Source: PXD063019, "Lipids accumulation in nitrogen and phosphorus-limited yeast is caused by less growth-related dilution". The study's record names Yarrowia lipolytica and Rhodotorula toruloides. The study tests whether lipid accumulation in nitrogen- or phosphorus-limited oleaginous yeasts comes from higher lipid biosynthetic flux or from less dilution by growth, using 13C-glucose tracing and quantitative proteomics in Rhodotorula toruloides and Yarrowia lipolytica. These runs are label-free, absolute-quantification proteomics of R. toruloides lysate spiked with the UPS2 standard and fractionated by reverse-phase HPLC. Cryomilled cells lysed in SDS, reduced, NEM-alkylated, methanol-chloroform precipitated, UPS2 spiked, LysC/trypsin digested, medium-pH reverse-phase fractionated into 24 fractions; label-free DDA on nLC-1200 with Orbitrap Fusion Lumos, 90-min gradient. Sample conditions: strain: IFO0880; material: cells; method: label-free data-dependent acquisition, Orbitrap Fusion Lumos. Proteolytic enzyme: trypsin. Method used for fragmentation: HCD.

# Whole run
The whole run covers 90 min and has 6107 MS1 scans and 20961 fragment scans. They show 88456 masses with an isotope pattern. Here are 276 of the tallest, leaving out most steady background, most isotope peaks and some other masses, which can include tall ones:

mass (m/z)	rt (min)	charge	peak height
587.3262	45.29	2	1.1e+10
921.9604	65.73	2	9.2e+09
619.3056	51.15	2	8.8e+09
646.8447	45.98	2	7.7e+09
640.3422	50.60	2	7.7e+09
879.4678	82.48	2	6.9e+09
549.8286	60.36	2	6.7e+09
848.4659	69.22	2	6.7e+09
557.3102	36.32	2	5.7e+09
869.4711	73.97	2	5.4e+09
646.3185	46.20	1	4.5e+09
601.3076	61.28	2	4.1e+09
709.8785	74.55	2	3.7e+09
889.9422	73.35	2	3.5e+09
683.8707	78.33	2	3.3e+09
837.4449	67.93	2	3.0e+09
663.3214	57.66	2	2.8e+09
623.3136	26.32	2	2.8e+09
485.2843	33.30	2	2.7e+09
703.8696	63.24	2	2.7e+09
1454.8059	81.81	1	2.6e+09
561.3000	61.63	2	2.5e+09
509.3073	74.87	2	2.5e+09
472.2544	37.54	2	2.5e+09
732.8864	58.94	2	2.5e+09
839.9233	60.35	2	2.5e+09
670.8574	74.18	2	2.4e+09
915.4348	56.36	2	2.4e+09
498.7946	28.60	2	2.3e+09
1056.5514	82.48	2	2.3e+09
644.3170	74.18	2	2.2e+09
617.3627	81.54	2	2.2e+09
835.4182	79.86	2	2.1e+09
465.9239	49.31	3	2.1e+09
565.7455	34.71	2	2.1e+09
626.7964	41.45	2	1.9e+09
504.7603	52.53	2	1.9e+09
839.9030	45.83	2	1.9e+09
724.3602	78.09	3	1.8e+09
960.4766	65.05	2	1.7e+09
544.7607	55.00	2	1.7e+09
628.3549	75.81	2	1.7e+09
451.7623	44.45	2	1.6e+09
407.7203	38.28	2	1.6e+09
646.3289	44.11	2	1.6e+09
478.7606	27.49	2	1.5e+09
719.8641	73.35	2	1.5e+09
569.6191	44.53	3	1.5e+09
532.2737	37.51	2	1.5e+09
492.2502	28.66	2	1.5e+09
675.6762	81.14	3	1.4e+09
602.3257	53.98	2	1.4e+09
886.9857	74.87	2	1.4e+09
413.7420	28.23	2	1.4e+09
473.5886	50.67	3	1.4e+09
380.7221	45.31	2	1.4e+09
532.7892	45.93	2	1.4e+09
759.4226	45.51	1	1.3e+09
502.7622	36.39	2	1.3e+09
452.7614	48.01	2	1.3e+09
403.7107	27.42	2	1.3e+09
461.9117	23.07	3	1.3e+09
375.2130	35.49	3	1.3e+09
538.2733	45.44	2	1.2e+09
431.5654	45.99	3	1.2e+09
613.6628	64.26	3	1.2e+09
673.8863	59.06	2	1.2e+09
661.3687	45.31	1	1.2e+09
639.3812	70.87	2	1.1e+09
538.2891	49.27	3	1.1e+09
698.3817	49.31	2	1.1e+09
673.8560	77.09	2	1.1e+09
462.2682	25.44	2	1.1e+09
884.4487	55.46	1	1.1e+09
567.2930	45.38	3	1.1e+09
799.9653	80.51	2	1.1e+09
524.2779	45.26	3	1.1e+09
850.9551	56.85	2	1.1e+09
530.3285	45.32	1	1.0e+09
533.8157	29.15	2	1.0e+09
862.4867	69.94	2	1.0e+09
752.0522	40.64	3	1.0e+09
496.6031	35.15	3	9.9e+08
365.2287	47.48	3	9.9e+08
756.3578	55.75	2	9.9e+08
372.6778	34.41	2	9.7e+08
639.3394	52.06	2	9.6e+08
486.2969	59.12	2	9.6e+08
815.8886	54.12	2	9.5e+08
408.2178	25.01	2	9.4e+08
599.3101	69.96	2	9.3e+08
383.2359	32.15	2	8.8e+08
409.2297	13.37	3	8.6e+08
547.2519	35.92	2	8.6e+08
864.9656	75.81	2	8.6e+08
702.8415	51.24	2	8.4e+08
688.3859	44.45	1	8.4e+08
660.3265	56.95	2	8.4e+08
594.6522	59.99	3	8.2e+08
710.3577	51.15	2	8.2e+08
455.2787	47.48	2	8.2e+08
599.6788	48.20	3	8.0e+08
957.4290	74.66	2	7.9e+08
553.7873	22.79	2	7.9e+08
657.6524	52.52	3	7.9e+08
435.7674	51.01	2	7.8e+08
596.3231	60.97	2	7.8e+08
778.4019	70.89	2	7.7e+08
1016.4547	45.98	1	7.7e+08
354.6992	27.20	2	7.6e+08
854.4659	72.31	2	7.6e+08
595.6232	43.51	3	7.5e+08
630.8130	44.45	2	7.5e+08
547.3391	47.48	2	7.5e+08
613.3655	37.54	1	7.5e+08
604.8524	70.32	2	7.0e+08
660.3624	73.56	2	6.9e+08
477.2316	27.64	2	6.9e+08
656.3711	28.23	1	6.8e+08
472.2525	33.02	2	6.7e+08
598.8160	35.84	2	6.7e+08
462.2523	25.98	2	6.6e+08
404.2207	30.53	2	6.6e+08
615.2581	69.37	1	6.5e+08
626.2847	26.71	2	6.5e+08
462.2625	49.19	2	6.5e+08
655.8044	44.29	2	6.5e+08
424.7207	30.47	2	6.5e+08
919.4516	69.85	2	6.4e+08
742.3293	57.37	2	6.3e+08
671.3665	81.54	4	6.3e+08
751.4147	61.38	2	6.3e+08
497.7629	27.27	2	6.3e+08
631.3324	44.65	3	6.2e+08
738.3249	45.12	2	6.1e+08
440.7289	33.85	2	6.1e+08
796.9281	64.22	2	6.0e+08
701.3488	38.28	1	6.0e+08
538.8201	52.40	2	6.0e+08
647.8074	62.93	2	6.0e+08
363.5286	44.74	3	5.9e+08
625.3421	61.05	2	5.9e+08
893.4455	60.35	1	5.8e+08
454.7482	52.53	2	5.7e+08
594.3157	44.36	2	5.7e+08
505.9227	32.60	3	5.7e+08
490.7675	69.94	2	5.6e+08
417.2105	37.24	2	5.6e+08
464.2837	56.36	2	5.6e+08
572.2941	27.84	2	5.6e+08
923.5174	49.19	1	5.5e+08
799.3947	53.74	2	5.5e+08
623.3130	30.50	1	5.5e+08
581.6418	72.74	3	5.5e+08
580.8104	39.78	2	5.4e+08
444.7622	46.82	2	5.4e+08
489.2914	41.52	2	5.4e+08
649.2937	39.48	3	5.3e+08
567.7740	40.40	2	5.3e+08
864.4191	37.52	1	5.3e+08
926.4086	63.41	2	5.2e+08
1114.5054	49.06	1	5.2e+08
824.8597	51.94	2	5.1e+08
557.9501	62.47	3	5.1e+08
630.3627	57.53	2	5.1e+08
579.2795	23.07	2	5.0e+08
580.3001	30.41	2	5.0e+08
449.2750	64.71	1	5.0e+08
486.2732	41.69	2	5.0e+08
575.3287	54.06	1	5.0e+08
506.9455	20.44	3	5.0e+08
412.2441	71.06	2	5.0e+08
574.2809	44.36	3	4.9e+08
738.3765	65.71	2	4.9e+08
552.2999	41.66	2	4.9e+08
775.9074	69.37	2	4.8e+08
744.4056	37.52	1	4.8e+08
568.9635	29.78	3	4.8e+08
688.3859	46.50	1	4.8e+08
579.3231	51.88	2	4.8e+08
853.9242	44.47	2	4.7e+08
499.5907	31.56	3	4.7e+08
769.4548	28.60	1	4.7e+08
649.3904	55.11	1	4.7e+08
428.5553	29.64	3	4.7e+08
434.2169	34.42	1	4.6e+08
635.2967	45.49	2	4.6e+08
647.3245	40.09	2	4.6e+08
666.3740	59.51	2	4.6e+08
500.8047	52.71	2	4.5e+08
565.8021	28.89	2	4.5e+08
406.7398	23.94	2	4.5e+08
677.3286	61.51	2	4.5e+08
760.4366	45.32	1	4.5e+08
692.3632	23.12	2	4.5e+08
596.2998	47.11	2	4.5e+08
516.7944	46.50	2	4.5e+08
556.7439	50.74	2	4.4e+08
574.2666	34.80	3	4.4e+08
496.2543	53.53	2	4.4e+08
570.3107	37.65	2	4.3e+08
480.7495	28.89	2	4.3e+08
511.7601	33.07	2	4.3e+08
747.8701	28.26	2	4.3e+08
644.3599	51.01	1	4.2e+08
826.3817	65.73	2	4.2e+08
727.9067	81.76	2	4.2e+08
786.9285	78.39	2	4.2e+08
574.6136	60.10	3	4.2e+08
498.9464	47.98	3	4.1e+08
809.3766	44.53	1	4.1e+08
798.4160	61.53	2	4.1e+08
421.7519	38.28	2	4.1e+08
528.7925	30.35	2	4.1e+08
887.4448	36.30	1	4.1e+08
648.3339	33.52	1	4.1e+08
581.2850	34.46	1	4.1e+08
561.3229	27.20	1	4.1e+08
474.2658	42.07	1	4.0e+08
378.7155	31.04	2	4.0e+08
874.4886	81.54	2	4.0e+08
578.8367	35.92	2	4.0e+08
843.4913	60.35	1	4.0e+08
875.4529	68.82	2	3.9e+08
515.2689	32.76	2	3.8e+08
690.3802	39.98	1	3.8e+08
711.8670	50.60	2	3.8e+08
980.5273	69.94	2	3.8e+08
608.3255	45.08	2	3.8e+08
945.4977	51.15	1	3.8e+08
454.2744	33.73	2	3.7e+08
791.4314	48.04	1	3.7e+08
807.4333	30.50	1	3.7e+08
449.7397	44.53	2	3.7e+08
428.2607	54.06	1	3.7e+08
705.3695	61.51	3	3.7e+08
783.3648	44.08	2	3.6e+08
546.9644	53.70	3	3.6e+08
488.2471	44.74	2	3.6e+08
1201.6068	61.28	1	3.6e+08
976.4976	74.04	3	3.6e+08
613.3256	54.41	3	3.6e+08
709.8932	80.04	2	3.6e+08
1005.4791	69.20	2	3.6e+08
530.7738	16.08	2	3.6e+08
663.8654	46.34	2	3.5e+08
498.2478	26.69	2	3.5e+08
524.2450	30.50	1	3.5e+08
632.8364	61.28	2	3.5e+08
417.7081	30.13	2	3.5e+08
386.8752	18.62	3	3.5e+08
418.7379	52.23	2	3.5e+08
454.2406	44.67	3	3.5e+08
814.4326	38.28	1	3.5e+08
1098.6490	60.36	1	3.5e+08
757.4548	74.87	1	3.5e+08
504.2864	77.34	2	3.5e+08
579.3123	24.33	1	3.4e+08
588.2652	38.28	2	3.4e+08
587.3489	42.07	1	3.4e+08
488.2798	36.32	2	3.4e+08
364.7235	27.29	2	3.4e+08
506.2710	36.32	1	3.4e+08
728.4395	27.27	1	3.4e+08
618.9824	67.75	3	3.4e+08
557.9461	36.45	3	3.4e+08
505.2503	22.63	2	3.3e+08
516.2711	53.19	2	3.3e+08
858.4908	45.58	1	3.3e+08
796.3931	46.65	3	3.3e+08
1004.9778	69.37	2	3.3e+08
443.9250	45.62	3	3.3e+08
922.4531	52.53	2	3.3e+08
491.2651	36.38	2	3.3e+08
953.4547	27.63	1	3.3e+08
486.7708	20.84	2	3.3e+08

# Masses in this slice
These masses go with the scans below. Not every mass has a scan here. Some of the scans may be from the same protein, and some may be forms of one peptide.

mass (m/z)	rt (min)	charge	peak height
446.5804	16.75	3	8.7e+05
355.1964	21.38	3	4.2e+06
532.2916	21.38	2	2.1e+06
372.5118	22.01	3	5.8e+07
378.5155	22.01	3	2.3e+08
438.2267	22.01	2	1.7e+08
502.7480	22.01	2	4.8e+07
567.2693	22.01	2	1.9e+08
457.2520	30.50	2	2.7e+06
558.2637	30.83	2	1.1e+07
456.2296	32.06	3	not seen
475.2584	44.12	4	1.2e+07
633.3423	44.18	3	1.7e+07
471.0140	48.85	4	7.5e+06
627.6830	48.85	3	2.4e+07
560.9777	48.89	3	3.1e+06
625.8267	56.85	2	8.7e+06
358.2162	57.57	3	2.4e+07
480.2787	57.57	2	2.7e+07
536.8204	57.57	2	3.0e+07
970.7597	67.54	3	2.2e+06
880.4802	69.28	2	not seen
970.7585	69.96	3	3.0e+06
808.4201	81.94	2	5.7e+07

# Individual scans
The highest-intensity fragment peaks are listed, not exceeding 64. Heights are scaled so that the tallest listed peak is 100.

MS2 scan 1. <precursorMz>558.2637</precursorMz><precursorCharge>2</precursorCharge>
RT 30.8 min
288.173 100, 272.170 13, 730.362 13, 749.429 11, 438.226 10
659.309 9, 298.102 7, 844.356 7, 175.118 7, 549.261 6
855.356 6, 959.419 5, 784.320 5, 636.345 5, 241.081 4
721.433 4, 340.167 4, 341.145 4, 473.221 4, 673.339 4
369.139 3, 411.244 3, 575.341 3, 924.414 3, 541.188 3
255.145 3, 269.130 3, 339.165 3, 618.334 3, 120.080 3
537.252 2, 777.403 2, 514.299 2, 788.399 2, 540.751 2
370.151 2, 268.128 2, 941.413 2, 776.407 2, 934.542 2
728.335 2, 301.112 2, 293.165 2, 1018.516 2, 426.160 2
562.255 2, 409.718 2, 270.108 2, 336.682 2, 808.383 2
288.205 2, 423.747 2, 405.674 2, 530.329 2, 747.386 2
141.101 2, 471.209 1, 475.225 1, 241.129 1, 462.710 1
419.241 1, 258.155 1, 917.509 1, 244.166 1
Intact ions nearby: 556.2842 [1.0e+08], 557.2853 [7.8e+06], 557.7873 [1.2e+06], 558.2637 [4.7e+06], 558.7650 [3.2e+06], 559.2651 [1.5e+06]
Candidate: [Glu->pyro-Glu]-EEGAGDFRPR
Estimated confidence: leaning, 70%
Annotated peaks: y2+ 272.170 | y6-NH3+ 730.362 | y8++ 438.226 | b3+ 298.102 | b8+ 844.356 | y1+ 175.118 | precursor-H2O++ 549.261 | b2+ 241.081 | a4+ 341.145 | y5-NH3+ 673.339 | b4+ 369.139 | y3-NH3+ 411.244 | y4+ 575.341 | b6+ 541.188 | y2-NH3+ 255.145 | F immonium 120.080 | b9+ 941.413 | internal GAGD 301.112 | b5+ 426.160 | y7++ 409.718 | a3+ 270.108 | y5-H2O++ 336.682 | y6+ 747.386 | b9++ 471.209

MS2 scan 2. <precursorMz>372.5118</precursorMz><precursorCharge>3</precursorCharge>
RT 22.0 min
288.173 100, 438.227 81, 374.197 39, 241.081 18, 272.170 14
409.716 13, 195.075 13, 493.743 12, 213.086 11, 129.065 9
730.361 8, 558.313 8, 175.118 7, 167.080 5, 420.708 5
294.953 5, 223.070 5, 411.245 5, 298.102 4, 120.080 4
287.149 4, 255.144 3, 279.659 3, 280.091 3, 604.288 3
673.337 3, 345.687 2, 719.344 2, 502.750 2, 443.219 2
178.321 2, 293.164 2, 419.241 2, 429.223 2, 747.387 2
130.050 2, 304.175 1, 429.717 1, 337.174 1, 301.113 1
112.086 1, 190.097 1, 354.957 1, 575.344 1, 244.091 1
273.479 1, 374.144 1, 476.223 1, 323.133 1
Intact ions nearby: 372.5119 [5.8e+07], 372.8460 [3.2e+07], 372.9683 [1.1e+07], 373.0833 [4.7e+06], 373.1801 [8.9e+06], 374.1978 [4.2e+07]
Candidate: EE[Dehydrated]GAGDFRPR
Estimated confidence: leaning, 75%
Competing matches: E[Dehydrated]EGAGDFRPR [doubtful, 15%]
Annotated peaks, taking the likeliest candidate: y4++ 288.173 | y8++ 438.227 | y6++ 374.197 | b2+ 241.081 | y2+ 272.170 | y7++ 409.716 | y9++ 493.743 | a2+ 213.086 | internal GA 129.065 | y6-NH3+ 730.361 | y4-NH3+ 558.313 | y1+ 175.118 | b2-H2O+ 223.070 | y3-NH3+ 411.245 | b3+ 298.102 | F immonium 120.080 | y2-NH3+ 255.144 | y4-NH3++ 279.659 | b3-H2O+ 280.091 | y5-NH3+ 673.337 | y5++ 345.687 | y8-H2O++ 429.223 | y6+ 747.387 | internal FR 304.175 | y8-NH3++ 429.717 | y5-NH3++ 337.174 | internal GAGD 301.113 | R-NH3 immonium 112.086 | y4+ 575.344 | internal AGD 244.091 | y7+++ 273.479 | internal GDFR 476.223

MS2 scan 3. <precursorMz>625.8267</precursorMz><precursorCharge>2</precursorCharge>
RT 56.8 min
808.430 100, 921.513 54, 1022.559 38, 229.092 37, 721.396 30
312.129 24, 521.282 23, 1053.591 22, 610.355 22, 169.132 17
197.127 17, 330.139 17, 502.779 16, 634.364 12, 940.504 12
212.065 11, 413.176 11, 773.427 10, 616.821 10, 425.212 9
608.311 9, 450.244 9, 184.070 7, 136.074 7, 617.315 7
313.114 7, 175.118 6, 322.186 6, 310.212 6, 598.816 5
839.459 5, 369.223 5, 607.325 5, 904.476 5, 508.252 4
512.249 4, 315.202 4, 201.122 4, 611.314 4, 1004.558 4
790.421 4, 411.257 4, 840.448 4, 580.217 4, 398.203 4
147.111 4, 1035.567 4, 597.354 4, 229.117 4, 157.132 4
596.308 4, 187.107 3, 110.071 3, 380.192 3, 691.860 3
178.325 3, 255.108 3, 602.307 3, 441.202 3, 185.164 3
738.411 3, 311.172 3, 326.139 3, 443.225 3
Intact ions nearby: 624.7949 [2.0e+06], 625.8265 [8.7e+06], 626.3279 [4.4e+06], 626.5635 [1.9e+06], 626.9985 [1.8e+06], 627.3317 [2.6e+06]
Candidate: NNTLSSIAQFR
Estimated confidence: confident, 99%
Annotated peaks: y7+ 808.430 | y8+ 921.513 | y9+ 1022.559 | b2+ 229.092 | y6+ 721.396 | b3-H2O+ 312.129 | y4+ 521.282 | b3+ 330.139 | y9-H2O++ 502.779 | y5+ 634.364 | b2-NH3+ 212.065 | precursor-H2O++ 616.821 | b4-H2O+ 425.212 | y3+ 450.244 | precursor-NH3++ 617.315 | b3-NH3+ 313.114 | y1+ 175.118 | y2+ 322.186 | b5-H2O+ 512.249 | internal LS 201.122 | y9-H2O+ 1004.558 | y7-H2O+ 790.421 | b4+ 443.225

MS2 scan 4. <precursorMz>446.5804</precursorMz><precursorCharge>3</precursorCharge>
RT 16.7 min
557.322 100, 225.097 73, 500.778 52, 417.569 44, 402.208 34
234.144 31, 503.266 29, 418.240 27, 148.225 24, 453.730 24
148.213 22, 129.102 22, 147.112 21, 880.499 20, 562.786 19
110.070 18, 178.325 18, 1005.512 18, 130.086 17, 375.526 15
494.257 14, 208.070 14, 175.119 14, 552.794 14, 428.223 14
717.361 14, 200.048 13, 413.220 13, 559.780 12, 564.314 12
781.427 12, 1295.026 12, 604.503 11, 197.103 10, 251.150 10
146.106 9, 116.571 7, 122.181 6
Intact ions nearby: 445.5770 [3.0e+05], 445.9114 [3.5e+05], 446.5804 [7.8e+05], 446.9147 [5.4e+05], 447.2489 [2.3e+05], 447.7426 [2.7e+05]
Candidate: SHLGRPNGSVVSK
Estimated confidence: confident, 99%
Annotated peaks: y11++ 557.322 | b2+ 225.097 | y10++ 500.778 | y12+++ 417.569 | y2+ 234.144 | b10++ 503.266 | b9++ 453.730 | y1-H2O+ 129.102 | y1+ 147.112 | H immonium 110.070 | b10+ 1005.512 | y1-NH3+ 130.086 | b10-H2O++ 494.257 | b11++ 552.794 | a2+ 197.103 | y5-H2O++ 251.150

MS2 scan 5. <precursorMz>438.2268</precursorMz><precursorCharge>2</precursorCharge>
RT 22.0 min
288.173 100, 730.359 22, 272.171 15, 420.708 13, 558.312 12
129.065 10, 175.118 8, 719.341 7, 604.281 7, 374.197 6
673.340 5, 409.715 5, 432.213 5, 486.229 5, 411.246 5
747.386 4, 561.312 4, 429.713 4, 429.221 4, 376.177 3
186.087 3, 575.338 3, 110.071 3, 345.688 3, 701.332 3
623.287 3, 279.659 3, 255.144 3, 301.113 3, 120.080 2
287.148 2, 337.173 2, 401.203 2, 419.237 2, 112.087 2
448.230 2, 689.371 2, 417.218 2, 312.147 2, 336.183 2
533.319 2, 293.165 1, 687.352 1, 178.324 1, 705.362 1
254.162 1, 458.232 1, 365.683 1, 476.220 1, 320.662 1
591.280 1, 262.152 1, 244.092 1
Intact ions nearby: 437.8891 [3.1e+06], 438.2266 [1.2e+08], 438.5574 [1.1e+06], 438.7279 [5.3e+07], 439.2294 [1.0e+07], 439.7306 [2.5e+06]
Candidate: GAGDFRPR
Estimated confidence: confident, 99%
Annotated peaks: y4++ 288.173 | y6-NH3+ 730.359 | y2+ 272.171 | y4-NH3+ 558.312 | b2+ 129.065 | y1+ 175.118 | b6+ 604.281 | y6++ 374.197 | y5-NH3+ 673.340 | y7++ 409.715 | y3-NH3+ 411.246 | y6+ 747.386 | precursor-NH3++ 429.713 | precursor-H2O++ 429.221 | b3+ 186.087 | y4+ 575.338 | y5++ 345.688 | b7+ 701.332 | y4-NH3++ 279.659 | y2-NH3+ 255.144 | b4+ 301.113 | F immonium 120.080 | y5-NH3++ 337.173 | y7-NH3++ 401.203 | R-NH3 immonium 112.087 | y2-H2O+ 254.162 | y6-NH3++ 365.683 | internal GDFR 476.220 | internal AGD 244.092

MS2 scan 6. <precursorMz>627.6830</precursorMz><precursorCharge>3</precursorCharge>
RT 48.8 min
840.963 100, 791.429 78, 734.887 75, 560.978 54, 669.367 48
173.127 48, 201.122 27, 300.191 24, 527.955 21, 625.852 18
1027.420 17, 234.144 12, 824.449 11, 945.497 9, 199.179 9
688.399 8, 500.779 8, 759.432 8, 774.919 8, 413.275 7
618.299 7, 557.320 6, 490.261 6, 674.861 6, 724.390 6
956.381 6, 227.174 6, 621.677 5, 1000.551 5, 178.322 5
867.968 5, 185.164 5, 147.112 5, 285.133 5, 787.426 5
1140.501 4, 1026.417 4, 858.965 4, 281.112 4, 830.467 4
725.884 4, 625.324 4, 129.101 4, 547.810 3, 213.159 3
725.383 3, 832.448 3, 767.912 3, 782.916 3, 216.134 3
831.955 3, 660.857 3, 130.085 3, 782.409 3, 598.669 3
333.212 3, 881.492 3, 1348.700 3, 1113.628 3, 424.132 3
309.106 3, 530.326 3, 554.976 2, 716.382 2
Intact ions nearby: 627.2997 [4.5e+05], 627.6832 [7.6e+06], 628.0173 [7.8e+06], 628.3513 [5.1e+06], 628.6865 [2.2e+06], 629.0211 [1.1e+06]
Relative to scan 4, this peptide measures about 543.31 Da heavier. Shared peaks include that scan's y1+, y2+, y10++ and y11++. Moved by the same mass, divided by the ion's charge: that scan's b9++ to 725.383 (b14++ here), b10++ to 774.919 (b15++ here), b11++ to 824.449 (b16++ here), y12+++ to 598.669 (y17+++ here).
Candidate: SIVLMSHLGRPNGSVVSK
Estimated confidence: confident, 99%
Annotated peaks: y16++ 840.963 | y15++ 791.429 | y14++ 734.887 | y16+++ 560.978 | y13++ 669.367 | a2+ 173.127 | b2+ 201.122 | b3+ 300.191 | y15+++ 527.955 | y12++ 625.852 | y2+ 234.144 | b16++ 824.449 | y10++ 500.779 | b15++ 774.919 | b4+ 413.275 | y11++ 557.320 | precursor-H2O+++ 621.677 | y10+ 1000.551 | b17++ 867.968 | internal IV-CO 185.164 | y1+ 147.112 | y8+ 787.426 | b17-H2O++ 858.965 | y14-H2O++ 725.884 | y1-H2O+ 129.101 | b10++ 547.810 | internal IV 213.159 | b14++ 725.383 | y16-NH3++ 832.448 | y15-NH3++ 782.916 | y2-H2O+ 216.134 | y16-H2O++ 831.955 | y13-NH3++ 660.857 | y1-NH3+ 130.085 | y17+++ 598.669 | y3+ 333.212 | b8+ 881.492 | y11+ 1113.628 | b14-H2O++ 716.382

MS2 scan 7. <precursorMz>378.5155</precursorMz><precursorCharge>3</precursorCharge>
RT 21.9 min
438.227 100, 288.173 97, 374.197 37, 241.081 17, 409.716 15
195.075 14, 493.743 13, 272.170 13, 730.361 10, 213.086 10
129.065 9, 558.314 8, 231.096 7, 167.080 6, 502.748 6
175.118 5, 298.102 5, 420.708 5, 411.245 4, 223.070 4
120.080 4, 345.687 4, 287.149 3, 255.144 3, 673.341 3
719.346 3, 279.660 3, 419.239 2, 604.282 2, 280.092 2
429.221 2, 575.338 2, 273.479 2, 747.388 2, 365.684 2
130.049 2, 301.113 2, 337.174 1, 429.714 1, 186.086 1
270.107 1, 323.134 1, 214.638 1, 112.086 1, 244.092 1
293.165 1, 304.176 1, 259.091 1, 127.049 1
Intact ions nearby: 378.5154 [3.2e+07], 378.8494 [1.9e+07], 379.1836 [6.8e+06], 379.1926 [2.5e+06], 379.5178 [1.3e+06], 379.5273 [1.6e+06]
Relative to scan 5, the neutral mass is about 258.09 Da heavier. The two peak together, so the shorter may have broken off the longer in the ion source. The peaks in common include scan 5's y1+, y2+, y4+, y4++, y5++, y6+, y6++ and y7++.
Candidate: EEGAGDFRPR
Estimated confidence: confident, 99%
Annotated peaks: y8++ 438.227 | y4++ 288.173 | y6++ 374.197 | b2-H2O+ 241.081 | y7++ 409.716 | y9-H2O++ 493.743 | y2+ 272.170 | y6-NH3+ 730.361 | internal GA 129.065 | y4-NH3+ 558.314 | a2+ 231.096 | y9++ 502.748 | y1+ 175.118 | b3-H2O+ 298.102 | y3-NH3+ 411.245 | F immonium 120.080 | y5++ 345.687 | y2-NH3+ 255.144 | y5-NH3+ 673.341 | y4-NH3++ 279.660 | y8-H2O++ 429.221 | y4+ 575.338 | y7+++ 273.479 | y6+ 747.388 | y6-NH3++ 365.684 | internal GAGD 301.113 | y5-NH3++ 337.174 | y8-NH3++ 429.714 | internal GAG 186.086 | y3++ 214.638 | R-NH3 immonium 112.086 | internal AGD 244.092 | internal FR 304.176 | b2+ 259.091

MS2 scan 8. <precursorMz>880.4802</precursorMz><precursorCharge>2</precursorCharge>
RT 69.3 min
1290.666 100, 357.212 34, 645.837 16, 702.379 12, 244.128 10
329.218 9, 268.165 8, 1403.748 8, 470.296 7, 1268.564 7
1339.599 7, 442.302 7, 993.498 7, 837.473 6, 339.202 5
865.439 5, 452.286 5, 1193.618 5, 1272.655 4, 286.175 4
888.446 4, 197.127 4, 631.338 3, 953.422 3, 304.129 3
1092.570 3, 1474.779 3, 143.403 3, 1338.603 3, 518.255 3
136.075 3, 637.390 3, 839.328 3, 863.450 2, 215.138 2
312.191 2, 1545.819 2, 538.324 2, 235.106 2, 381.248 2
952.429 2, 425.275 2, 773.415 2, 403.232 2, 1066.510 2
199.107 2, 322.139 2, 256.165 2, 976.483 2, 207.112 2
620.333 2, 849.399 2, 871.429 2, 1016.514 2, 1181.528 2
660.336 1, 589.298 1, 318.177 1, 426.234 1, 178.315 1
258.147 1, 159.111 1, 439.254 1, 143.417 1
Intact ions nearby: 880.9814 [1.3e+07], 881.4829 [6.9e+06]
Candidate: ITAALPTVQYAIDQGAK
Estimated confidence: confident, 99%
Annotated peaks: y12+ 1290.666 | b4+ 357.212 | y12++ 645.837 | y7+ 702.379 | internal TAA 244.128 | a4+ 329.218 | b3-H2O+ 268.165 | y13+ 1403.748 | b5+ 470.296 | a5+ 442.302 | y9+ 993.498 | b4-H2O+ 339.202 | y8+ 865.439 | b5-H2O+ 452.286 | y11+ 1193.618 | y12-H2O+ 1272.655 | b3+ 286.175 | b2-H2O+ 197.127 | y6+ 631.338 | y10+ 1092.570 | y14+ 1474.779 | y5+ 518.255 | Y immonium 136.075 | b2+ 215.138 | internal LPT 312.191 | y15+ 1545.819 | internal YA 235.106 | y15++ 773.415 | y4+ 403.232 | internal PT 199.107 | internal AAL 256.165 | internal YA-CO 207.112 | internal PTVQYA 660.336 | internal PTVQY 589.298 | internal PTVQ 426.234 | y3-NH3+ 258.147

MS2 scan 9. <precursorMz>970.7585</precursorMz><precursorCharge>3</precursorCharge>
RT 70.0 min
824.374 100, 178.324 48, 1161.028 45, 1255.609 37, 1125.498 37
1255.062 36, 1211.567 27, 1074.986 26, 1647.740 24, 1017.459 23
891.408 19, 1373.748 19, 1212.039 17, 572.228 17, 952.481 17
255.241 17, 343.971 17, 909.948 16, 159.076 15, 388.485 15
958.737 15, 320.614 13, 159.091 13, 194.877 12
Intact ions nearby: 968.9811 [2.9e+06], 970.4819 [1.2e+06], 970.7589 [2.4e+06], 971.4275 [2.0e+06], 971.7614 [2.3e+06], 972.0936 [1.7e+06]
Candidate: DANTSTATDSEGIPDGWMGLDAGEESRK
Estimated confidence: fairly confident, 90%
Annotated peaks: y15++ 824.374 | y22++ 1161.028 | y21++ 1125.498 | y24++ 1255.062 | y23++ 1211.567 | y20++ 1074.986 | y15+ 1647.740 | y19++ 1017.459 | y8+ 891.408 | b6-H2O+ 572.228 | a2+ 159.076 | W immonium 159.091

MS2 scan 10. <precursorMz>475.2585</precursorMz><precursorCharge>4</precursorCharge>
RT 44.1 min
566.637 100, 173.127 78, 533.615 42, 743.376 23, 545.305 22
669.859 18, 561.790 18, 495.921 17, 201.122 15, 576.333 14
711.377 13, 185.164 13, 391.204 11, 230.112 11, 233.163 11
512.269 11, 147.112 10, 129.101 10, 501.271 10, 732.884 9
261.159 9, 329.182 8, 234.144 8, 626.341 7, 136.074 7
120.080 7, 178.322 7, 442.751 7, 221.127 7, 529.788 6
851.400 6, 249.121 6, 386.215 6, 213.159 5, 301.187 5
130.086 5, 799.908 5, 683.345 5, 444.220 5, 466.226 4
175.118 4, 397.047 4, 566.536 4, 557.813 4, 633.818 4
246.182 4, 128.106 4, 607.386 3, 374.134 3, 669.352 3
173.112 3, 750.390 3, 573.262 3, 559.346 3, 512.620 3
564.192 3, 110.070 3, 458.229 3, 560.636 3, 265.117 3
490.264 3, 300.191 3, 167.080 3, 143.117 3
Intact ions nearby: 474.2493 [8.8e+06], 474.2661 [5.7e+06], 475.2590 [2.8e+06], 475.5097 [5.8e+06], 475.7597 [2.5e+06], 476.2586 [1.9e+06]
Compared with scan 6, this peptide measures about 16.98 Da heavier. Recurring here: scan 6's b2+, b3+, y1+ and y2+. Moved by the same mass, divided by the ion's charge: that scan's y14++ to 743.376, y15+++ to 533.615, y16+++ to 566.637.
Candidate: SIVLM[Oxidation]SHLGRPN[Deamidated]GSVVSK
Estimated confidence: fairly confident, 95%
Annotated peaks: y16+++ 566.637 | a2+ 173.127 | y15+++ 533.615 | y14++ 743.376 | y13++ 669.859 | y14+++ 495.921 | b2+ 201.122 | y6+ 576.333 | y14-CH4SO++ 711.377 | internal IV-CO 185.164 | y1+ 147.112 | y1-H2O+ 129.101 | y10++ 501.271 | y2+ 234.144 | y12++ 626.341 | internal IV 213.159 | y1-NH3+ 130.086 | y11++ 557.813 | H immonium 110.070 | b3+ 300.191

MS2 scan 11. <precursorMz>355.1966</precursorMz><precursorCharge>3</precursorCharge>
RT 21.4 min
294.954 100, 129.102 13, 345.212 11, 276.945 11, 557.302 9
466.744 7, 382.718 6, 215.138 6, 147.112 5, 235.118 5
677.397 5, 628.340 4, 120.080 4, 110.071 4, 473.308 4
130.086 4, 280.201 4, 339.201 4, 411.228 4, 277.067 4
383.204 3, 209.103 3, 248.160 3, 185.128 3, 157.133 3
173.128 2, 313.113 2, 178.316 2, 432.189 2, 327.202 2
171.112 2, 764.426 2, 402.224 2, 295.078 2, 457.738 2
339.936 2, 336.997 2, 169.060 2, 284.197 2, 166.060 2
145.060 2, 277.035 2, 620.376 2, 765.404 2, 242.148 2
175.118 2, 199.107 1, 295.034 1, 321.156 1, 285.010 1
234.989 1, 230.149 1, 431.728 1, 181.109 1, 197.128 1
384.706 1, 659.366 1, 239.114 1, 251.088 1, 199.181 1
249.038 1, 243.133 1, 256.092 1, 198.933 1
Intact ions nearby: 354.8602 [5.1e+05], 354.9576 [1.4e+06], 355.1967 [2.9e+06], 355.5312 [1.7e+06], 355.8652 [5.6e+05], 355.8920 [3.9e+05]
Candidate: LEGSGFKPTK
Estimated confidence: confident, 99%
Annotated peaks: y1-H2O+ 129.102 | y3+ 345.212 | y9-H2O++ 466.744 | y7++ 382.718 | a2+ 215.138 | y1+ 147.112 | y6+ 677.397 | F immonium 120.080 | y4+ 473.308 | y1-NH3+ 130.086 | y6++ 339.201 | y8++ 411.228 | y2+ 248.160 | y3-H2O+ 327.202 | y7+ 764.426 | y8-H2O++ 402.224 | y5+ 620.376 | y2-H2O+ 230.149 | b2+ 243.133

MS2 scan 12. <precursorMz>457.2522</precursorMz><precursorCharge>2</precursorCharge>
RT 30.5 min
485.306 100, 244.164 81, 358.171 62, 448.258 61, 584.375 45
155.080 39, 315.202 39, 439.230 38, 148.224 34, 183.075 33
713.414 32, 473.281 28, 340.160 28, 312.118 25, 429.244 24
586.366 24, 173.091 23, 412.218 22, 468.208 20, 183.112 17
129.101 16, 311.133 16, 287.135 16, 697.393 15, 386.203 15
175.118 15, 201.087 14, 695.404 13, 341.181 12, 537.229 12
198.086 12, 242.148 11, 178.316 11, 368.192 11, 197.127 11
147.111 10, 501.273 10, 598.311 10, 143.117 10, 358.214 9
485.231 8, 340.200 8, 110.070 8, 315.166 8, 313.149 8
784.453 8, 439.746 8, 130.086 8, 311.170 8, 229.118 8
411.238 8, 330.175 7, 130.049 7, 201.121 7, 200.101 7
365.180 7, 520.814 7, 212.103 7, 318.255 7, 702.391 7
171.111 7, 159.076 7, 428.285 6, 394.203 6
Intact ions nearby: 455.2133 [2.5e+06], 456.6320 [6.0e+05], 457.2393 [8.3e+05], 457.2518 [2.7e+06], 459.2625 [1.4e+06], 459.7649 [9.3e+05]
Candidate: EAEVGLAPK
Estimated confidence: confident, 99%
Annotated peaks: y5+ 485.306 | y2+ 244.164 | y6+ 584.375 | y3+ 315.202 | b2-H2O+ 183.075 | y7+ 713.414 | b3-H2O+ 312.118 | a2+ 173.091 | b5-H2O+ 468.208 | y1-H2O+ 129.101 | b2+ 201.087 | y7-H2O+ 695.404 | internal GLA 242.148 | y1+ 147.111 | y8+ 784.453 | y1-NH3+ 130.086 | y4+ 428.285

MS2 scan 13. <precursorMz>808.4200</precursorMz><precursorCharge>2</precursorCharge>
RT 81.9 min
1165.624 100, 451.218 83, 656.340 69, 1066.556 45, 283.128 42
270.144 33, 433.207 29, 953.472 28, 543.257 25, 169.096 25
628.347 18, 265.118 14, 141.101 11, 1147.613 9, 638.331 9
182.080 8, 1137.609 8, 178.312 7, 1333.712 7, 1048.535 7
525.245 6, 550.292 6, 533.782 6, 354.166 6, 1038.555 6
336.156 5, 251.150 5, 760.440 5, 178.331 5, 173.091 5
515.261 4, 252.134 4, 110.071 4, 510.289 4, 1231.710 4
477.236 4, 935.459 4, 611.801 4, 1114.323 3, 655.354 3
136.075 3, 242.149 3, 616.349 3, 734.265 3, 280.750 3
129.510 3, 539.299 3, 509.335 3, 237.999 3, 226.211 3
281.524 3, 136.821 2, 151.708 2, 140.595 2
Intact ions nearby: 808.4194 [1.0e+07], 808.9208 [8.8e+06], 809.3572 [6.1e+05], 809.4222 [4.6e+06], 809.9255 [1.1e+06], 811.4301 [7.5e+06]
Candidate: EYLHLPAEIVPATY
Estimated confidence: confident, 99%
Annotated peaks: b10+ 1165.624 | y4+ 451.218 | b5+ 656.340 | b9+ 1066.556 | y2+ 283.128 | internal PAT 270.144 | y4-H2O+ 433.207 | b8+ 953.472 | b4+ 543.257 | internal PA 169.096 | a5+ 628.347 | a2+ 265.118 | internal PA-CO 141.101 | b10-H2O+ 1147.613 | b5-H2O+ 638.331 | y1+ 182.080 | b12+ 1333.712 | b4-H2O+ 525.245 | y5+ 550.292 | b9++ 533.782 | y3+ 354.166 | a9+ 1038.555 | y3-H2O+ 336.156 | internal LH 251.150 | internal AT 173.091 | a4+ 515.261 | internal PAT-H2O 252.134 | H immonium 110.071 | internal PAEIV 510.289 | b8++ 477.236 | b8-H2O+ 935.459 | Y immonium 136.075

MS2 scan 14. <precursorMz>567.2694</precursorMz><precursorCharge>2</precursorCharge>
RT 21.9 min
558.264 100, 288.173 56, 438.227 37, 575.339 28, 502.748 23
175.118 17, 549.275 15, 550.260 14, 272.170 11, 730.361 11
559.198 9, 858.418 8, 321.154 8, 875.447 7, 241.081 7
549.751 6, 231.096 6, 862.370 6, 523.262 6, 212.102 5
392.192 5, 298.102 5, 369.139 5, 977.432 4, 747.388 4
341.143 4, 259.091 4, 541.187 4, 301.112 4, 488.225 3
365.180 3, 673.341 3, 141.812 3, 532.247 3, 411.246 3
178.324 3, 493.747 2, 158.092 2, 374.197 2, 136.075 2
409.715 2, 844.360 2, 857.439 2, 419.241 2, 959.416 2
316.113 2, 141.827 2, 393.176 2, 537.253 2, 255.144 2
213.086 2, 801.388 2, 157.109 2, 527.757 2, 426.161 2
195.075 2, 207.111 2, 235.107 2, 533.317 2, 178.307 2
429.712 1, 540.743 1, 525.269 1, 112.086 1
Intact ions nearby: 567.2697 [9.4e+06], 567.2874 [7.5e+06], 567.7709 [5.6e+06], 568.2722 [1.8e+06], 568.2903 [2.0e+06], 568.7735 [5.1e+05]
The same neutral mass as scan 7, at another charge and at about the same time. Recurring here: that scan's y1+, y2+, y4+, y6+, y6++, y7++, y8++ and y9++.
Candidate: EEGAGDFRPR
Estimated confidence: confident, 99%
Annotated peaks: precursor-H2O++ 558.264 | y8++ 438.227 | y4+ 575.339 | y9++ 502.748 | y1+ 175.118 | y2+ 272.170 | y6-NH3+ 730.361 | b6+ 559.198 | y8-NH3+ 858.418 | y8+ 875.447 | b2-H2O+ 241.081 | a2+ 231.096 | b8+ 862.370 | b3-H2O+ 298.102 | b4-H2O+ 369.139 | y6+ 747.388 | b2+ 259.091 | b6-H2O+ 541.187 | internal GAGD 301.112 | y5-NH3+ 673.341 | y3-NH3+ 411.246 | y9-H2O++ 493.747 | y1-NH3+ 158.092 | y6++ 374.197 | y7++ 409.715 | b8-H2O+ 844.360 | y8-H2O+ 857.439 | b9+ 959.416 | b3+ 316.113 | y2-NH3+ 255.144 | y1-H2O+ 157.109 | b5-H2O+ 426.161 | y8-NH3++ 429.712 | R-NH3 immonium 112.086

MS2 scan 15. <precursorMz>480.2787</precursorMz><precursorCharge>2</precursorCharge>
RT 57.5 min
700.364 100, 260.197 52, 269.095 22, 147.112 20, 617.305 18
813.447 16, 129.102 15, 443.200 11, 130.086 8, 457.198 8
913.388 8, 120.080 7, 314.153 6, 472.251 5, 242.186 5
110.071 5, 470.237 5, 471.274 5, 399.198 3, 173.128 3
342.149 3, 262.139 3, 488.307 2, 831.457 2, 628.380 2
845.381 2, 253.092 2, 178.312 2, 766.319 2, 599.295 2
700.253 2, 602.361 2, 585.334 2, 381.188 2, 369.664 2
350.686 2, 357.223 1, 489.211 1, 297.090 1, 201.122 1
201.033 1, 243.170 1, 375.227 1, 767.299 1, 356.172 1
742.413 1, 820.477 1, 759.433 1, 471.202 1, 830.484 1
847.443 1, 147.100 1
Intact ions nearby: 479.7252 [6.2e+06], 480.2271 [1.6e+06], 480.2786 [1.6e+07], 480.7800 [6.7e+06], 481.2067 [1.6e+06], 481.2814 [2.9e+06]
Candidate: SIRDLDLK
Estimated confidence: confident, 99%
Annotated peaks: b6+ 700.364 | y2+ 260.197 | y1+ 147.112 | b7+ 813.447 | y1-H2O+ 129.102 | y1-NH3+ 130.086 | b4+ 472.251 | y2-H2O+ 242.186 | precursor-H2O++ 471.274 | a2+ 173.128 | y4+ 488.307 | b5+ 585.334 | b6++ 350.686 | b3+ 357.223 | b2+ 201.122 | y2-NH3+ 243.170 | y3+ 375.227 | y6-NH3+ 742.413 | y6+ 759.433

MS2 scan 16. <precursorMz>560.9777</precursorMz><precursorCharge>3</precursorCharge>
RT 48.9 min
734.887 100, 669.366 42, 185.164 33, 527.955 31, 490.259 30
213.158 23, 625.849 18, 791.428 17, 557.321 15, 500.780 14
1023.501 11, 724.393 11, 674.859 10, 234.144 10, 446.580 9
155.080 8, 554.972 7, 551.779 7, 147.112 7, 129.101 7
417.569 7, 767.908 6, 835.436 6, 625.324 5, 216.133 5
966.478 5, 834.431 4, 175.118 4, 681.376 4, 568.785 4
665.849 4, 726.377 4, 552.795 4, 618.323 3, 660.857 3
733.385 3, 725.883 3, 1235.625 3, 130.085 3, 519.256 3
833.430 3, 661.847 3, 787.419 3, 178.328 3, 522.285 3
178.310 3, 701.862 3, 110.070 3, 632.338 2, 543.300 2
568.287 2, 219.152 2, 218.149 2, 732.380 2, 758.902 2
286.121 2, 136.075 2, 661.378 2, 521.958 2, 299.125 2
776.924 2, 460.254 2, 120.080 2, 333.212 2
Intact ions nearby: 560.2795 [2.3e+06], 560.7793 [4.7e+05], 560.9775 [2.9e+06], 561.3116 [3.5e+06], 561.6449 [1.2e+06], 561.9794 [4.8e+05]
Compared with scan 6, the neutral mass is about 200.12 Da lighter. The two peak together, so the shorter may have broken off the longer in the ion source. Shared peaks include scan 6's y3+, y10++, y11++, y12++, y13++, y14++, y15++ and y15+++. Shifted by that mass, divided by the ion's charge: scan 6's b4+ to 213.158 (b2+ here), b8+ to 681.376 (b6+ here), b14++ to 625.324 (b12++ here), b15++ to 674.859 (b13++ here), b16++ to 724.393 (b14++ here).
Candidate: VLMSHLGRPNGSVVSK
Estimated confidence: confident, 99%
Annotated peaks: y14++ 734.887 | y13++ 669.366 | a2+ 185.164 | y15+++ 527.955 | y14+++ 490.259 | b2+ 213.158 | y12++ 625.849 | y15++ 791.428 | y11++ 557.321 | y10++ 500.780 | b14++ 724.393 | b13++ 674.859 | y2+ 234.144 | y13+++ 446.580 | precursor-H2O+++ 554.972 | y1+ 147.112 | y1-H2O+ 129.101 | b15++ 767.908 | b12++ 625.324 | y2-H2O+ 216.133 | b6+ 681.376 | b13-H2O++ 665.849 | y14-NH3++ 726.377 | y13-NH3++ 660.857 | y14-H2O++ 725.883 | y1-NH3+ 130.085 | H immonium 110.070 | b5+ 568.287 | b15-H2O++ 758.902 | y3+ 333.212

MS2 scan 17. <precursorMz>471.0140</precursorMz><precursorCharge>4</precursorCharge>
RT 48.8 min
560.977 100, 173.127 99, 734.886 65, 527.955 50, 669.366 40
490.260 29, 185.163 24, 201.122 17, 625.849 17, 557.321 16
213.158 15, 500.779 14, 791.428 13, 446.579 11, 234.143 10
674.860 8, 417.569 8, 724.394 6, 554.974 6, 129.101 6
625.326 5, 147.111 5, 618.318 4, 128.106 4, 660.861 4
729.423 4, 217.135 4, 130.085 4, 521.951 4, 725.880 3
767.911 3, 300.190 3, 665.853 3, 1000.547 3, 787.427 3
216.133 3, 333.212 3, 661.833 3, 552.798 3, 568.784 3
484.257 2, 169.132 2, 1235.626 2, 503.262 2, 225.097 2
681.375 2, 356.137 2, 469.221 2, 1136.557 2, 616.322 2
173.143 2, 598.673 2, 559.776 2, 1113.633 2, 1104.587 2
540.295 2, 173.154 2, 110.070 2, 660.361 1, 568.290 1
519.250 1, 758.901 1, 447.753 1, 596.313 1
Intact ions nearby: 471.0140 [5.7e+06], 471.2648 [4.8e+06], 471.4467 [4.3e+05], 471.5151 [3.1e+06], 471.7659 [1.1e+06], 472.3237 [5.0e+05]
Same neutral mass as scan 6, at another charge and at about the same time. Recurring here: that scan's y11++, y12++, y13++, y14++, y15++, y15+++, y16+++ and y17+++.
Candidate: SIVLMSHLGRPNGSVVSK
Estimated confidence: confident, 99%
Annotated peaks: y16+++ 560.977 | a2+ 173.127 | y14++ 734.886 | y15+++ 527.955 | y13++ 669.366 | y14+++ 490.260 | internal IV-CO 185.163 | b2+ 201.122 | y12++ 625.849 | y11++ 557.321 | internal IV 213.158 | y10++ 500.779 | y15++ 791.428 | y13+++ 446.579 | y2+ 234.143 | y12+++ 417.569 | y1-H2O+ 129.101 | y1+ 147.111 | y1-NH3+ 130.085 | y14-H2O++ 725.880 | b3+ 300.190 | y10+ 1000.547 | y8+ 787.427 | y2-H2O+ 216.133 | y3+ 333.212 | internal SH 225.097 | internal MSH 356.137 | internal LMSH 469.221 | y17+++ 598.673 | y11+ 1113.633 | H immonium 110.070 | y13-H2O++ 660.361

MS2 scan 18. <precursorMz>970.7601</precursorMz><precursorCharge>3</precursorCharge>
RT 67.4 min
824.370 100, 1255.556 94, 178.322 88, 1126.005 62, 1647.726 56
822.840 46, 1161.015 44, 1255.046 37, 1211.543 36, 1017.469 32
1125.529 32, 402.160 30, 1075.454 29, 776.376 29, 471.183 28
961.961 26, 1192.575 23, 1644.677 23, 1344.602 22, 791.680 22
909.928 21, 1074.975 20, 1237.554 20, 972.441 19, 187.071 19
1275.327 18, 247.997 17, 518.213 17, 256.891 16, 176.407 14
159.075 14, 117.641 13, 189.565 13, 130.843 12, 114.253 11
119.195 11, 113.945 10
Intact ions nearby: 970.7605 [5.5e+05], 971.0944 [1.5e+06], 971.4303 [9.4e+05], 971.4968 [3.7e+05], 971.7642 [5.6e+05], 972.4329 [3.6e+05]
The same precursor as scan 9, but 3 min earlier. Recurring here: that scan's y15+, y15++, y19++, y20++, y22++, y23++ and y24++.
Candidate: DANTSTATDSEGIPDGWMGLDAGEESRK
Estimated confidence: fairly confident, 90%
Annotated peaks: y15++ 824.370 | y24++ isotope 1255.556 | y15+ 1647.726 | y22++ 1161.015 | y24++ 1255.046 | y23++ 1211.543 | y19++ 1017.469 | b4+ 402.160 | y7+ 776.376 | b5-H2O+ 471.183 | y11+ 1192.575 | y20++ 1074.975 | b2+ 187.071 | a2+ 159.075

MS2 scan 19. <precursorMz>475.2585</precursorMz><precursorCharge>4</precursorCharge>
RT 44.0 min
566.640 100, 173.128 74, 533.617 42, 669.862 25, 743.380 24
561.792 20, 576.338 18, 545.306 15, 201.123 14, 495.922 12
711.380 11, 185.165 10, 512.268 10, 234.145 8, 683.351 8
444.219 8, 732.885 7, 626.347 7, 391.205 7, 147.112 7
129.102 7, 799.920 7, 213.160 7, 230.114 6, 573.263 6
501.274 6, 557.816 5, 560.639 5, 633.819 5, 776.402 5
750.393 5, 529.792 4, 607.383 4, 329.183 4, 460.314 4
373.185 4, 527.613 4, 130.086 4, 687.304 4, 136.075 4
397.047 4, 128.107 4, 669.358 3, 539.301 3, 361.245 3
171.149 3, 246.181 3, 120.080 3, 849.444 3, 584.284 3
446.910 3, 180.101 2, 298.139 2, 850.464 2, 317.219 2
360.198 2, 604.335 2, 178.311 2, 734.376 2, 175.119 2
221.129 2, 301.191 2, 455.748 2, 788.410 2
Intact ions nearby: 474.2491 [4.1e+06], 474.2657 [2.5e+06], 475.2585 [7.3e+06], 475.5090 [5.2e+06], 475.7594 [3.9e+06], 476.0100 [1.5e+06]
The same precursor as scan 10 and at about the same time. The peaks in common include that scan's y10++, y11++, y12++, y13++, y14++, y14+++, y15+++ and y16+++.
Candidate: SIVLM[Oxidation]SHLGRPN[Deamidated]GSVVSK
Estimated confidence: confident, 98%
Annotated peaks: y16+++ 566.640 | a2+ 173.128 | y15+++ 533.617 | y13++ 669.862 | y14++ 743.380 | y6+ 576.338 | b2+ 201.123 | y14+++ 495.922 | y14-CH4SO++ 711.380 | internal IV-CO 185.165 | y2+ 234.145 | y12++ 626.347 | y1+ 147.112 | y1-H2O+ 129.102 | y15++ 799.920 | internal IV 213.160 | y10++ 501.274 | y11++ 557.816 | y1-NH3+ 130.086 | y13+++ 446.910 | internal VLM[Oxidation] 360.198 | b11++ 604.335 | y14-H2O++ 734.376 | y8+ 788.410

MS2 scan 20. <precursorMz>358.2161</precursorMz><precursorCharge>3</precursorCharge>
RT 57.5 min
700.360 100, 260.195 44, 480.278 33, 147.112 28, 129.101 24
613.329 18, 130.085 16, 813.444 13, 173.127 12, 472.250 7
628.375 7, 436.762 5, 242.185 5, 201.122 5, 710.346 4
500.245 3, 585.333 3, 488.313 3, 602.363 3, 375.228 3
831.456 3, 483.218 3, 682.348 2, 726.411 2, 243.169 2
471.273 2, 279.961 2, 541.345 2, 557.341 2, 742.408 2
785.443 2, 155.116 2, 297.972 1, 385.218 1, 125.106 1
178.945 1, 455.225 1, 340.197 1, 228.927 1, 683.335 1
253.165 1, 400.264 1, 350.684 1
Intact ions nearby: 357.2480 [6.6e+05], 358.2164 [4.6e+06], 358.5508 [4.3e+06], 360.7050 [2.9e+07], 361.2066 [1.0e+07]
Against scan 15, this peptide measures about 113.08 Da heavier. The two peak together, so the shorter may have broken off the longer in the ion source. Shared peaks include scan 15's y1+, y2+, y3+ and y4+. Shifted by that mass: that scan's b4+ to 585.333 (b5+ here), b6+ to 813.444 (b7+ here).
Candidate: LSIRDLDLK
Estimated confidence: confident, 99%
Annotated peaks: y2+ 260.195 | y8++ 480.278 | y1+ 147.112 | y1-H2O+ 129.101 | y1-NH3+ 130.085 | b7+ 813.444 | a2+ 173.127 | internal SIRD 472.250 | y7++ 436.762 | y2-H2O+ 242.185 | b2+ 201.122 | internal RDLD 500.245 | b5+ 585.333 | y4+ 488.313 | y3+ 375.228 | y2-NH3+ 243.169 | y4-NH3+ 471.273 | a5+ 557.341 | y6-NH3+ 742.408 | internal IRD 385.218

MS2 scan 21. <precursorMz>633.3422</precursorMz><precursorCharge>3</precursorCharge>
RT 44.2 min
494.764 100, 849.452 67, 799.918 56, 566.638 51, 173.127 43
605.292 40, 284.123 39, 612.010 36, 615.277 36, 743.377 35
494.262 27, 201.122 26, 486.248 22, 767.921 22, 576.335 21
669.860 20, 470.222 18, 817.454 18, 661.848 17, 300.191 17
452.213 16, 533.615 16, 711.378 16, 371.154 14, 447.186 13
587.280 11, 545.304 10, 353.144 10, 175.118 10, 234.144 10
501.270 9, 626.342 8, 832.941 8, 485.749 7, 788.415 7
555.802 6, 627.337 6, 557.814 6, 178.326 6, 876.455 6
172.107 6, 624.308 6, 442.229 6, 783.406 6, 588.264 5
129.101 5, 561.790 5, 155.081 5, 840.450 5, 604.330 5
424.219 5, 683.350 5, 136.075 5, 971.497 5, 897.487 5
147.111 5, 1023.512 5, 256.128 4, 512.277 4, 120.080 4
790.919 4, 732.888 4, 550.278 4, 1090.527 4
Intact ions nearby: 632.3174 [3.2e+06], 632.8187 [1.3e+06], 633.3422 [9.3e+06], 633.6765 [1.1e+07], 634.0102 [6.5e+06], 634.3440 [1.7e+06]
Same neutral mass as scan 10, in a different charge state and at about the same time. Recurring here: that scan's y6+, y10++, y11++, y12++, y13++, y14++, y15+++ and y16+++.
Candidate: SIVLM[Oxidation]SHLGRPN[Deamidated]GSVVSK
Estimated confidence: confident, 98%
Annotated peaks: y16++ 849.452 | y15++ 799.918 | y16+++ 566.638 | a2+ 173.127 | precursor-CH4SO+++ 612.010 | y14++ 743.377 | b2+ 201.122 | y15-CH4SO++ 767.921 | y6+ 576.335 | y13++ 669.860 | y16-CH4SO++ 817.454 | b12++ 661.848 | b3+ 300.191 | y15+++ 533.615 | y14-CH4SO++ 711.378 | y2+ 234.144 | y10++ 501.270 | y12++ 626.342 | b16++ 832.941 | y8+ 788.415 | b10++ 555.802 | precursor-H2O+++ 627.337 | y11++ 557.814 | b17++ 876.455 | b15++ 783.406 | y1-H2O+ 129.101 | y16-H2O++ 840.450 | b11++ 604.330 | b8+ 897.487 | y1+ 147.111 | y15-H2O++ 790.919

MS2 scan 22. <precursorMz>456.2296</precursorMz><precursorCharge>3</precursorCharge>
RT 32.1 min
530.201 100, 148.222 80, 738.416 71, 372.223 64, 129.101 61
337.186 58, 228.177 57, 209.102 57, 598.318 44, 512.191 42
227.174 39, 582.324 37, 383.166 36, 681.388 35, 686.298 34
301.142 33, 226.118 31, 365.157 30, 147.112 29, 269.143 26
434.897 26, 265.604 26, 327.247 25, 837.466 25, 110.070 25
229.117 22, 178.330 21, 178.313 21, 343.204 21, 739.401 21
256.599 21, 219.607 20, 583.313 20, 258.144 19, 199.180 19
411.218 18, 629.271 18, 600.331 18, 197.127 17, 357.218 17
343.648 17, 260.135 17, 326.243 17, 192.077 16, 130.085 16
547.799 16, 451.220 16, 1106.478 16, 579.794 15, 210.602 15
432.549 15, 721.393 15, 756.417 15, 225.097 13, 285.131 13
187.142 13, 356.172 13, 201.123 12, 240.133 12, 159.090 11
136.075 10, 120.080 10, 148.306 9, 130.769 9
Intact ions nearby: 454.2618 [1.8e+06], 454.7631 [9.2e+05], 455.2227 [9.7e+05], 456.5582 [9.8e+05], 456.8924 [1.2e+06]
Candidate: AHSSM[Oxidation]VGVD[Dehydrated]LPQK
Estimated confidence: fairly confident, 85%
Annotated peaks: b5+ 530.201 | y7+ 738.416 | y3+ 372.223 | y1-H2O+ 129.101 | b2+ 209.102 | b5-H2O+ 512.191 | y5+ 582.324 | b4+ 383.166 | y6+ 681.388 | b7+ 686.298 | internal PQ 226.118 | b4-H2O+ 365.157 | y1+ 147.112 | precursor-CH4SO+++ 434.897 | b5++ 265.604 | H immonium 110.070 | b5-H2O++ 256.599 | y2-NH3+ 258.144 | b6+ 629.271 | b7++ 343.648 | y1-NH3+ 130.085 | y11++ 579.794 | y12+++ 432.549 | y7-NH3+ 721.393 | internal HS 225.097

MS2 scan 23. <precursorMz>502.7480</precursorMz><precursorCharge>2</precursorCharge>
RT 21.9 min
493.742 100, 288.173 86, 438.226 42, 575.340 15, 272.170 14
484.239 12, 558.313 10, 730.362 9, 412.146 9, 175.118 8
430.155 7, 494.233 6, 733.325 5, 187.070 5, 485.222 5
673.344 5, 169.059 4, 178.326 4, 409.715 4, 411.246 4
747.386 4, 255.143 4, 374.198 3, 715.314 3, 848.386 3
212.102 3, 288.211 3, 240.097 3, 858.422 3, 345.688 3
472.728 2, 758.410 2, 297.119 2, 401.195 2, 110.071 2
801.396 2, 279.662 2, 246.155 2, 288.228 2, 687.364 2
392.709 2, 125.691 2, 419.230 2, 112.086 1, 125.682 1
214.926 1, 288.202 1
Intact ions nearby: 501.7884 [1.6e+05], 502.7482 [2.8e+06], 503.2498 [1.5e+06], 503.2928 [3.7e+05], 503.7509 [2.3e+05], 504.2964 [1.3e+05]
Against scan 5, this peptide measures about 129.04 Da heavier. The two peak together, so the shorter may have broken off the longer in the ion source. Shared peaks include that scan's y1+, y2+, y4+, y4++, y5++, y6+, y6++ and y7++. Shifted by that mass: scan 5's b4+ to 430.155 (b5+ here), b6+ to 733.325 (b7+ here).
Candidate: EGAGDFRPR
Estimated confidence: confident, 99%
Annotated peaks: precursor-H2O++ 493.742 | y4++ 288.173 | y8++ 438.226 | y4+ 575.340 | y2+ 272.170 | y4-NH3+ 558.313 | y6-NH3+ 730.362 | b5-H2O+ 412.146 | y1+ 175.118 | b5+ 430.155 | precursor-NH3++ 494.233 | b7+ 733.325 | b2+ 187.070 | y5-NH3+ 673.344 | b2-H2O+ 169.059 | y7++ 409.715 | y3-NH3+ 411.246 | y6+ 747.386 | y2-NH3+ 255.143 | y6++ 374.198 | b7-H2O+ 715.314 | b3-H2O+ 240.097 | y8-NH3+ 858.422 | y5++ 345.688 | b4-H2O+ 297.119 | y7-NH3+ 801.396 | y4-NH3++ 279.662 | R-NH3 immonium 112.086

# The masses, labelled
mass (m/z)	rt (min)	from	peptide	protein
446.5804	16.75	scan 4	SHLGRPNGSVVSK	Phosphoglycerate kinase (A0A061BI85)
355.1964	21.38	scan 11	LEGSGFKPTK	BY PROTMAP: gi|472583042|gb|EMS20704.1| transcriptional activator SPT7 [Rhodosporidium toruloides NP11] gi|647396623|emb|CDR39062.1| RHTO0S04e00430g1_1 [Rhodosporidium toruloides] (A0A0K3CPL5)
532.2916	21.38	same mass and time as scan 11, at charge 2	LEGSGFKPTK	BY PROTMAP: gi|472583042|gb|EMS20704.1| transcriptional activator SPT7 [Rhodosporidium toruloides NP11] gi|647396623|emb|CDR39062.1| RHTO0S04e00430g1_1 [Rhodosporidium toruloides] (A0A0K3CPL5)
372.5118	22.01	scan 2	EE[Dehydrated]GAGDFRPR (site uncertain)	BY PROTMAP: gi|472588454|gb|EMS25926.1| 40S ribosomal protein s10 [Rhodosporidium toruloides NP11] gi|647396246|emb|CDR38270.1| RHTO0S03e07228g1_1 [Rhodosporidium toruloides] (A0A0K3C7U8)
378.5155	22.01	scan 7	EEGAGDFRPR	BY PROTMAP: gi|472588454|gb|EMS25926.1| 40S ribosomal protein s10 [Rhodosporidium toruloides NP11] gi|647396246|emb|CDR38270.1| RHTO0S03e07228g1_1 [Rhodosporidium toruloides] (A0A0K3C7U8)
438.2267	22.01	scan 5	GAGDFRPR	BY PROTMAP: gi|472588454|gb|EMS25926.1| 40S ribosomal protein s10 [Rhodosporidium toruloides NP11] gi|647396246|emb|CDR38270.1| RHTO0S03e07228g1_1 [Rhodosporidium toruloides] (A0A0K3C7U8)
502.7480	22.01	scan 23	EGAGDFRPR	BY PROTMAP: gi|472588454|gb|EMS25926.1| 40S ribosomal protein s10 [Rhodosporidium toruloides NP11] gi|647396246|emb|CDR38270.1| RHTO0S03e07228g1_1 [Rhodosporidium toruloides] (A0A0K3C7U8)
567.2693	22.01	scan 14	EEGAGDFRPR	BY PROTMAP: gi|472588454|gb|EMS25926.1| 40S ribosomal protein s10 [Rhodosporidium toruloides NP11] gi|647396246|emb|CDR38270.1| RHTO0S03e07228g1_1 [Rhodosporidium toruloides] (A0A0K3C7U8)
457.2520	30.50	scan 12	EAEVGLAPK	BY PROTMAP: gi|472583042|gb|EMS20704.1| transcriptional activator SPT7 [Rhodosporidium toruloides NP11] gi|647396623|emb|CDR39062.1| RHTO0S04e00430g1_1 [Rhodosporidium toruloides] (A0A0K3CPL5)
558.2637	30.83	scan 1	[Glu->pyro-Glu]-EEGAGDFRPR (uncertain)	BY PROTMAP: gi|472588454|gb|EMS25926.1| 40S ribosomal protein s10 [Rhodosporidium toruloides NP11] gi|647396246|emb|CDR38270.1| RHTO0S03e07228g1_1 [Rhodosporidium toruloides] (A0A0K3C7U8), if the peptide is right
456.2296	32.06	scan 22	AHSSM[Oxidation]VGVD[Dehydrated]LPQK	Phosphoglycerate kinase (A0A061BI85)
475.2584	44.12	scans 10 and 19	SIVLM[Oxidation]SHLGRPN[Deamidated]GSVVSK	Phosphoglycerate kinase (A0A061BI85)
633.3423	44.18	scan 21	SIVLM[Oxidation]SHLGRPN[Deamidated]GSVVSK	Phosphoglycerate kinase (A0A061BI85)
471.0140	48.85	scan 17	SIVLMSHLGRPNGSVVSK	Phosphoglycerate kinase (A0A061BI85)
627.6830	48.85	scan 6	SIVLMSHLGRPNGSVVSK	Phosphoglycerate kinase (A0A061BI85)
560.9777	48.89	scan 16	VLMSHLGRPNGSVVSK	Phosphoglycerate kinase (A0A061BI85)
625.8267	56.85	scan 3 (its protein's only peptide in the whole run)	NNTLSSIAQFR	RHTO0S03e04742g1_1 (A0A061ATU8) (rests on one peptide)
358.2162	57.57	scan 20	LSIRDLDLK	Phosphoglycerate kinase (A0A061BI85)
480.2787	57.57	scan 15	SIRDLDLK	Phosphoglycerate kinase (A0A061BI85)
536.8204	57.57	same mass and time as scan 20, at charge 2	LSIRDLDLK	Phosphoglycerate kinase (A0A061BI85)
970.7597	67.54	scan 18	DANTSTATDSEGIPDGWMGLDAGEESRK	Phosphoglycerate kinase (A0A061BI85)
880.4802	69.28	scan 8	ITAALPTVQYAIDQGAK	Phosphoglycerate kinase (A0A061BI85)
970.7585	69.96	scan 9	DANTSTATDSEGIPDGWMGLDAGEESRK	Phosphoglycerate kinase (A0A061BI85)
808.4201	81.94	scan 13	EYLHLPAEIVPATY	BY PROTMAP: gi|472588454|gb|EMS25926.1| 40S ribosomal protein s10 [Rhodosporidium toruloides NP11] gi|647396246|emb|CDR38270.1| RHTO0S03e07228g1_1 [Rhodosporidium toruloides] (A0A0K3C7U8)

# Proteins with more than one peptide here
- Scans 2, 5, 7, 13, 14 and 23: 4 peptides of BY PROTMAP: gi|472588454|gb|EMS25926.1| 40S ribosomal protein s10 [Rhodosporidium toruloides NP11] gi|647396246|emb|CDR38270.1| RHTO0S03e07228g1_1 [Rhodosporidium toruloides] (FGENESH: predicted gene_1.568, A0A0K3C7U8). These scans cover residues 78-91 and 129-138 of its 151 residues. Scan 1 may belong here too.
- Scans 4, 6, 8, 9, 10, 15, 16, 17, 18, 19, 20, 21 and 22: 8 peptides of Phosphoglycerate kinase (FGENESH: predicted gene_8.31, A0A061BI85). These scans cover residues 9-17, 43-77, 175-187 and 298-325 of its 421 residues.
- Scans 11 and 12: 2 peptides of BY PROTMAP: gi|472583042|gb|EMS20704.1| transcriptional activator SPT7 [Rhodosporidium toruloides NP11] gi|647396623|emb|CDR39062.1| RHTO0S04e00430g1_1 [Rhodosporidium toruloides] (FGENESH: predicted gene_9.338, A0A0K3CPL5). These scans cover residues 300-309 and 495-503 of its 884 residues.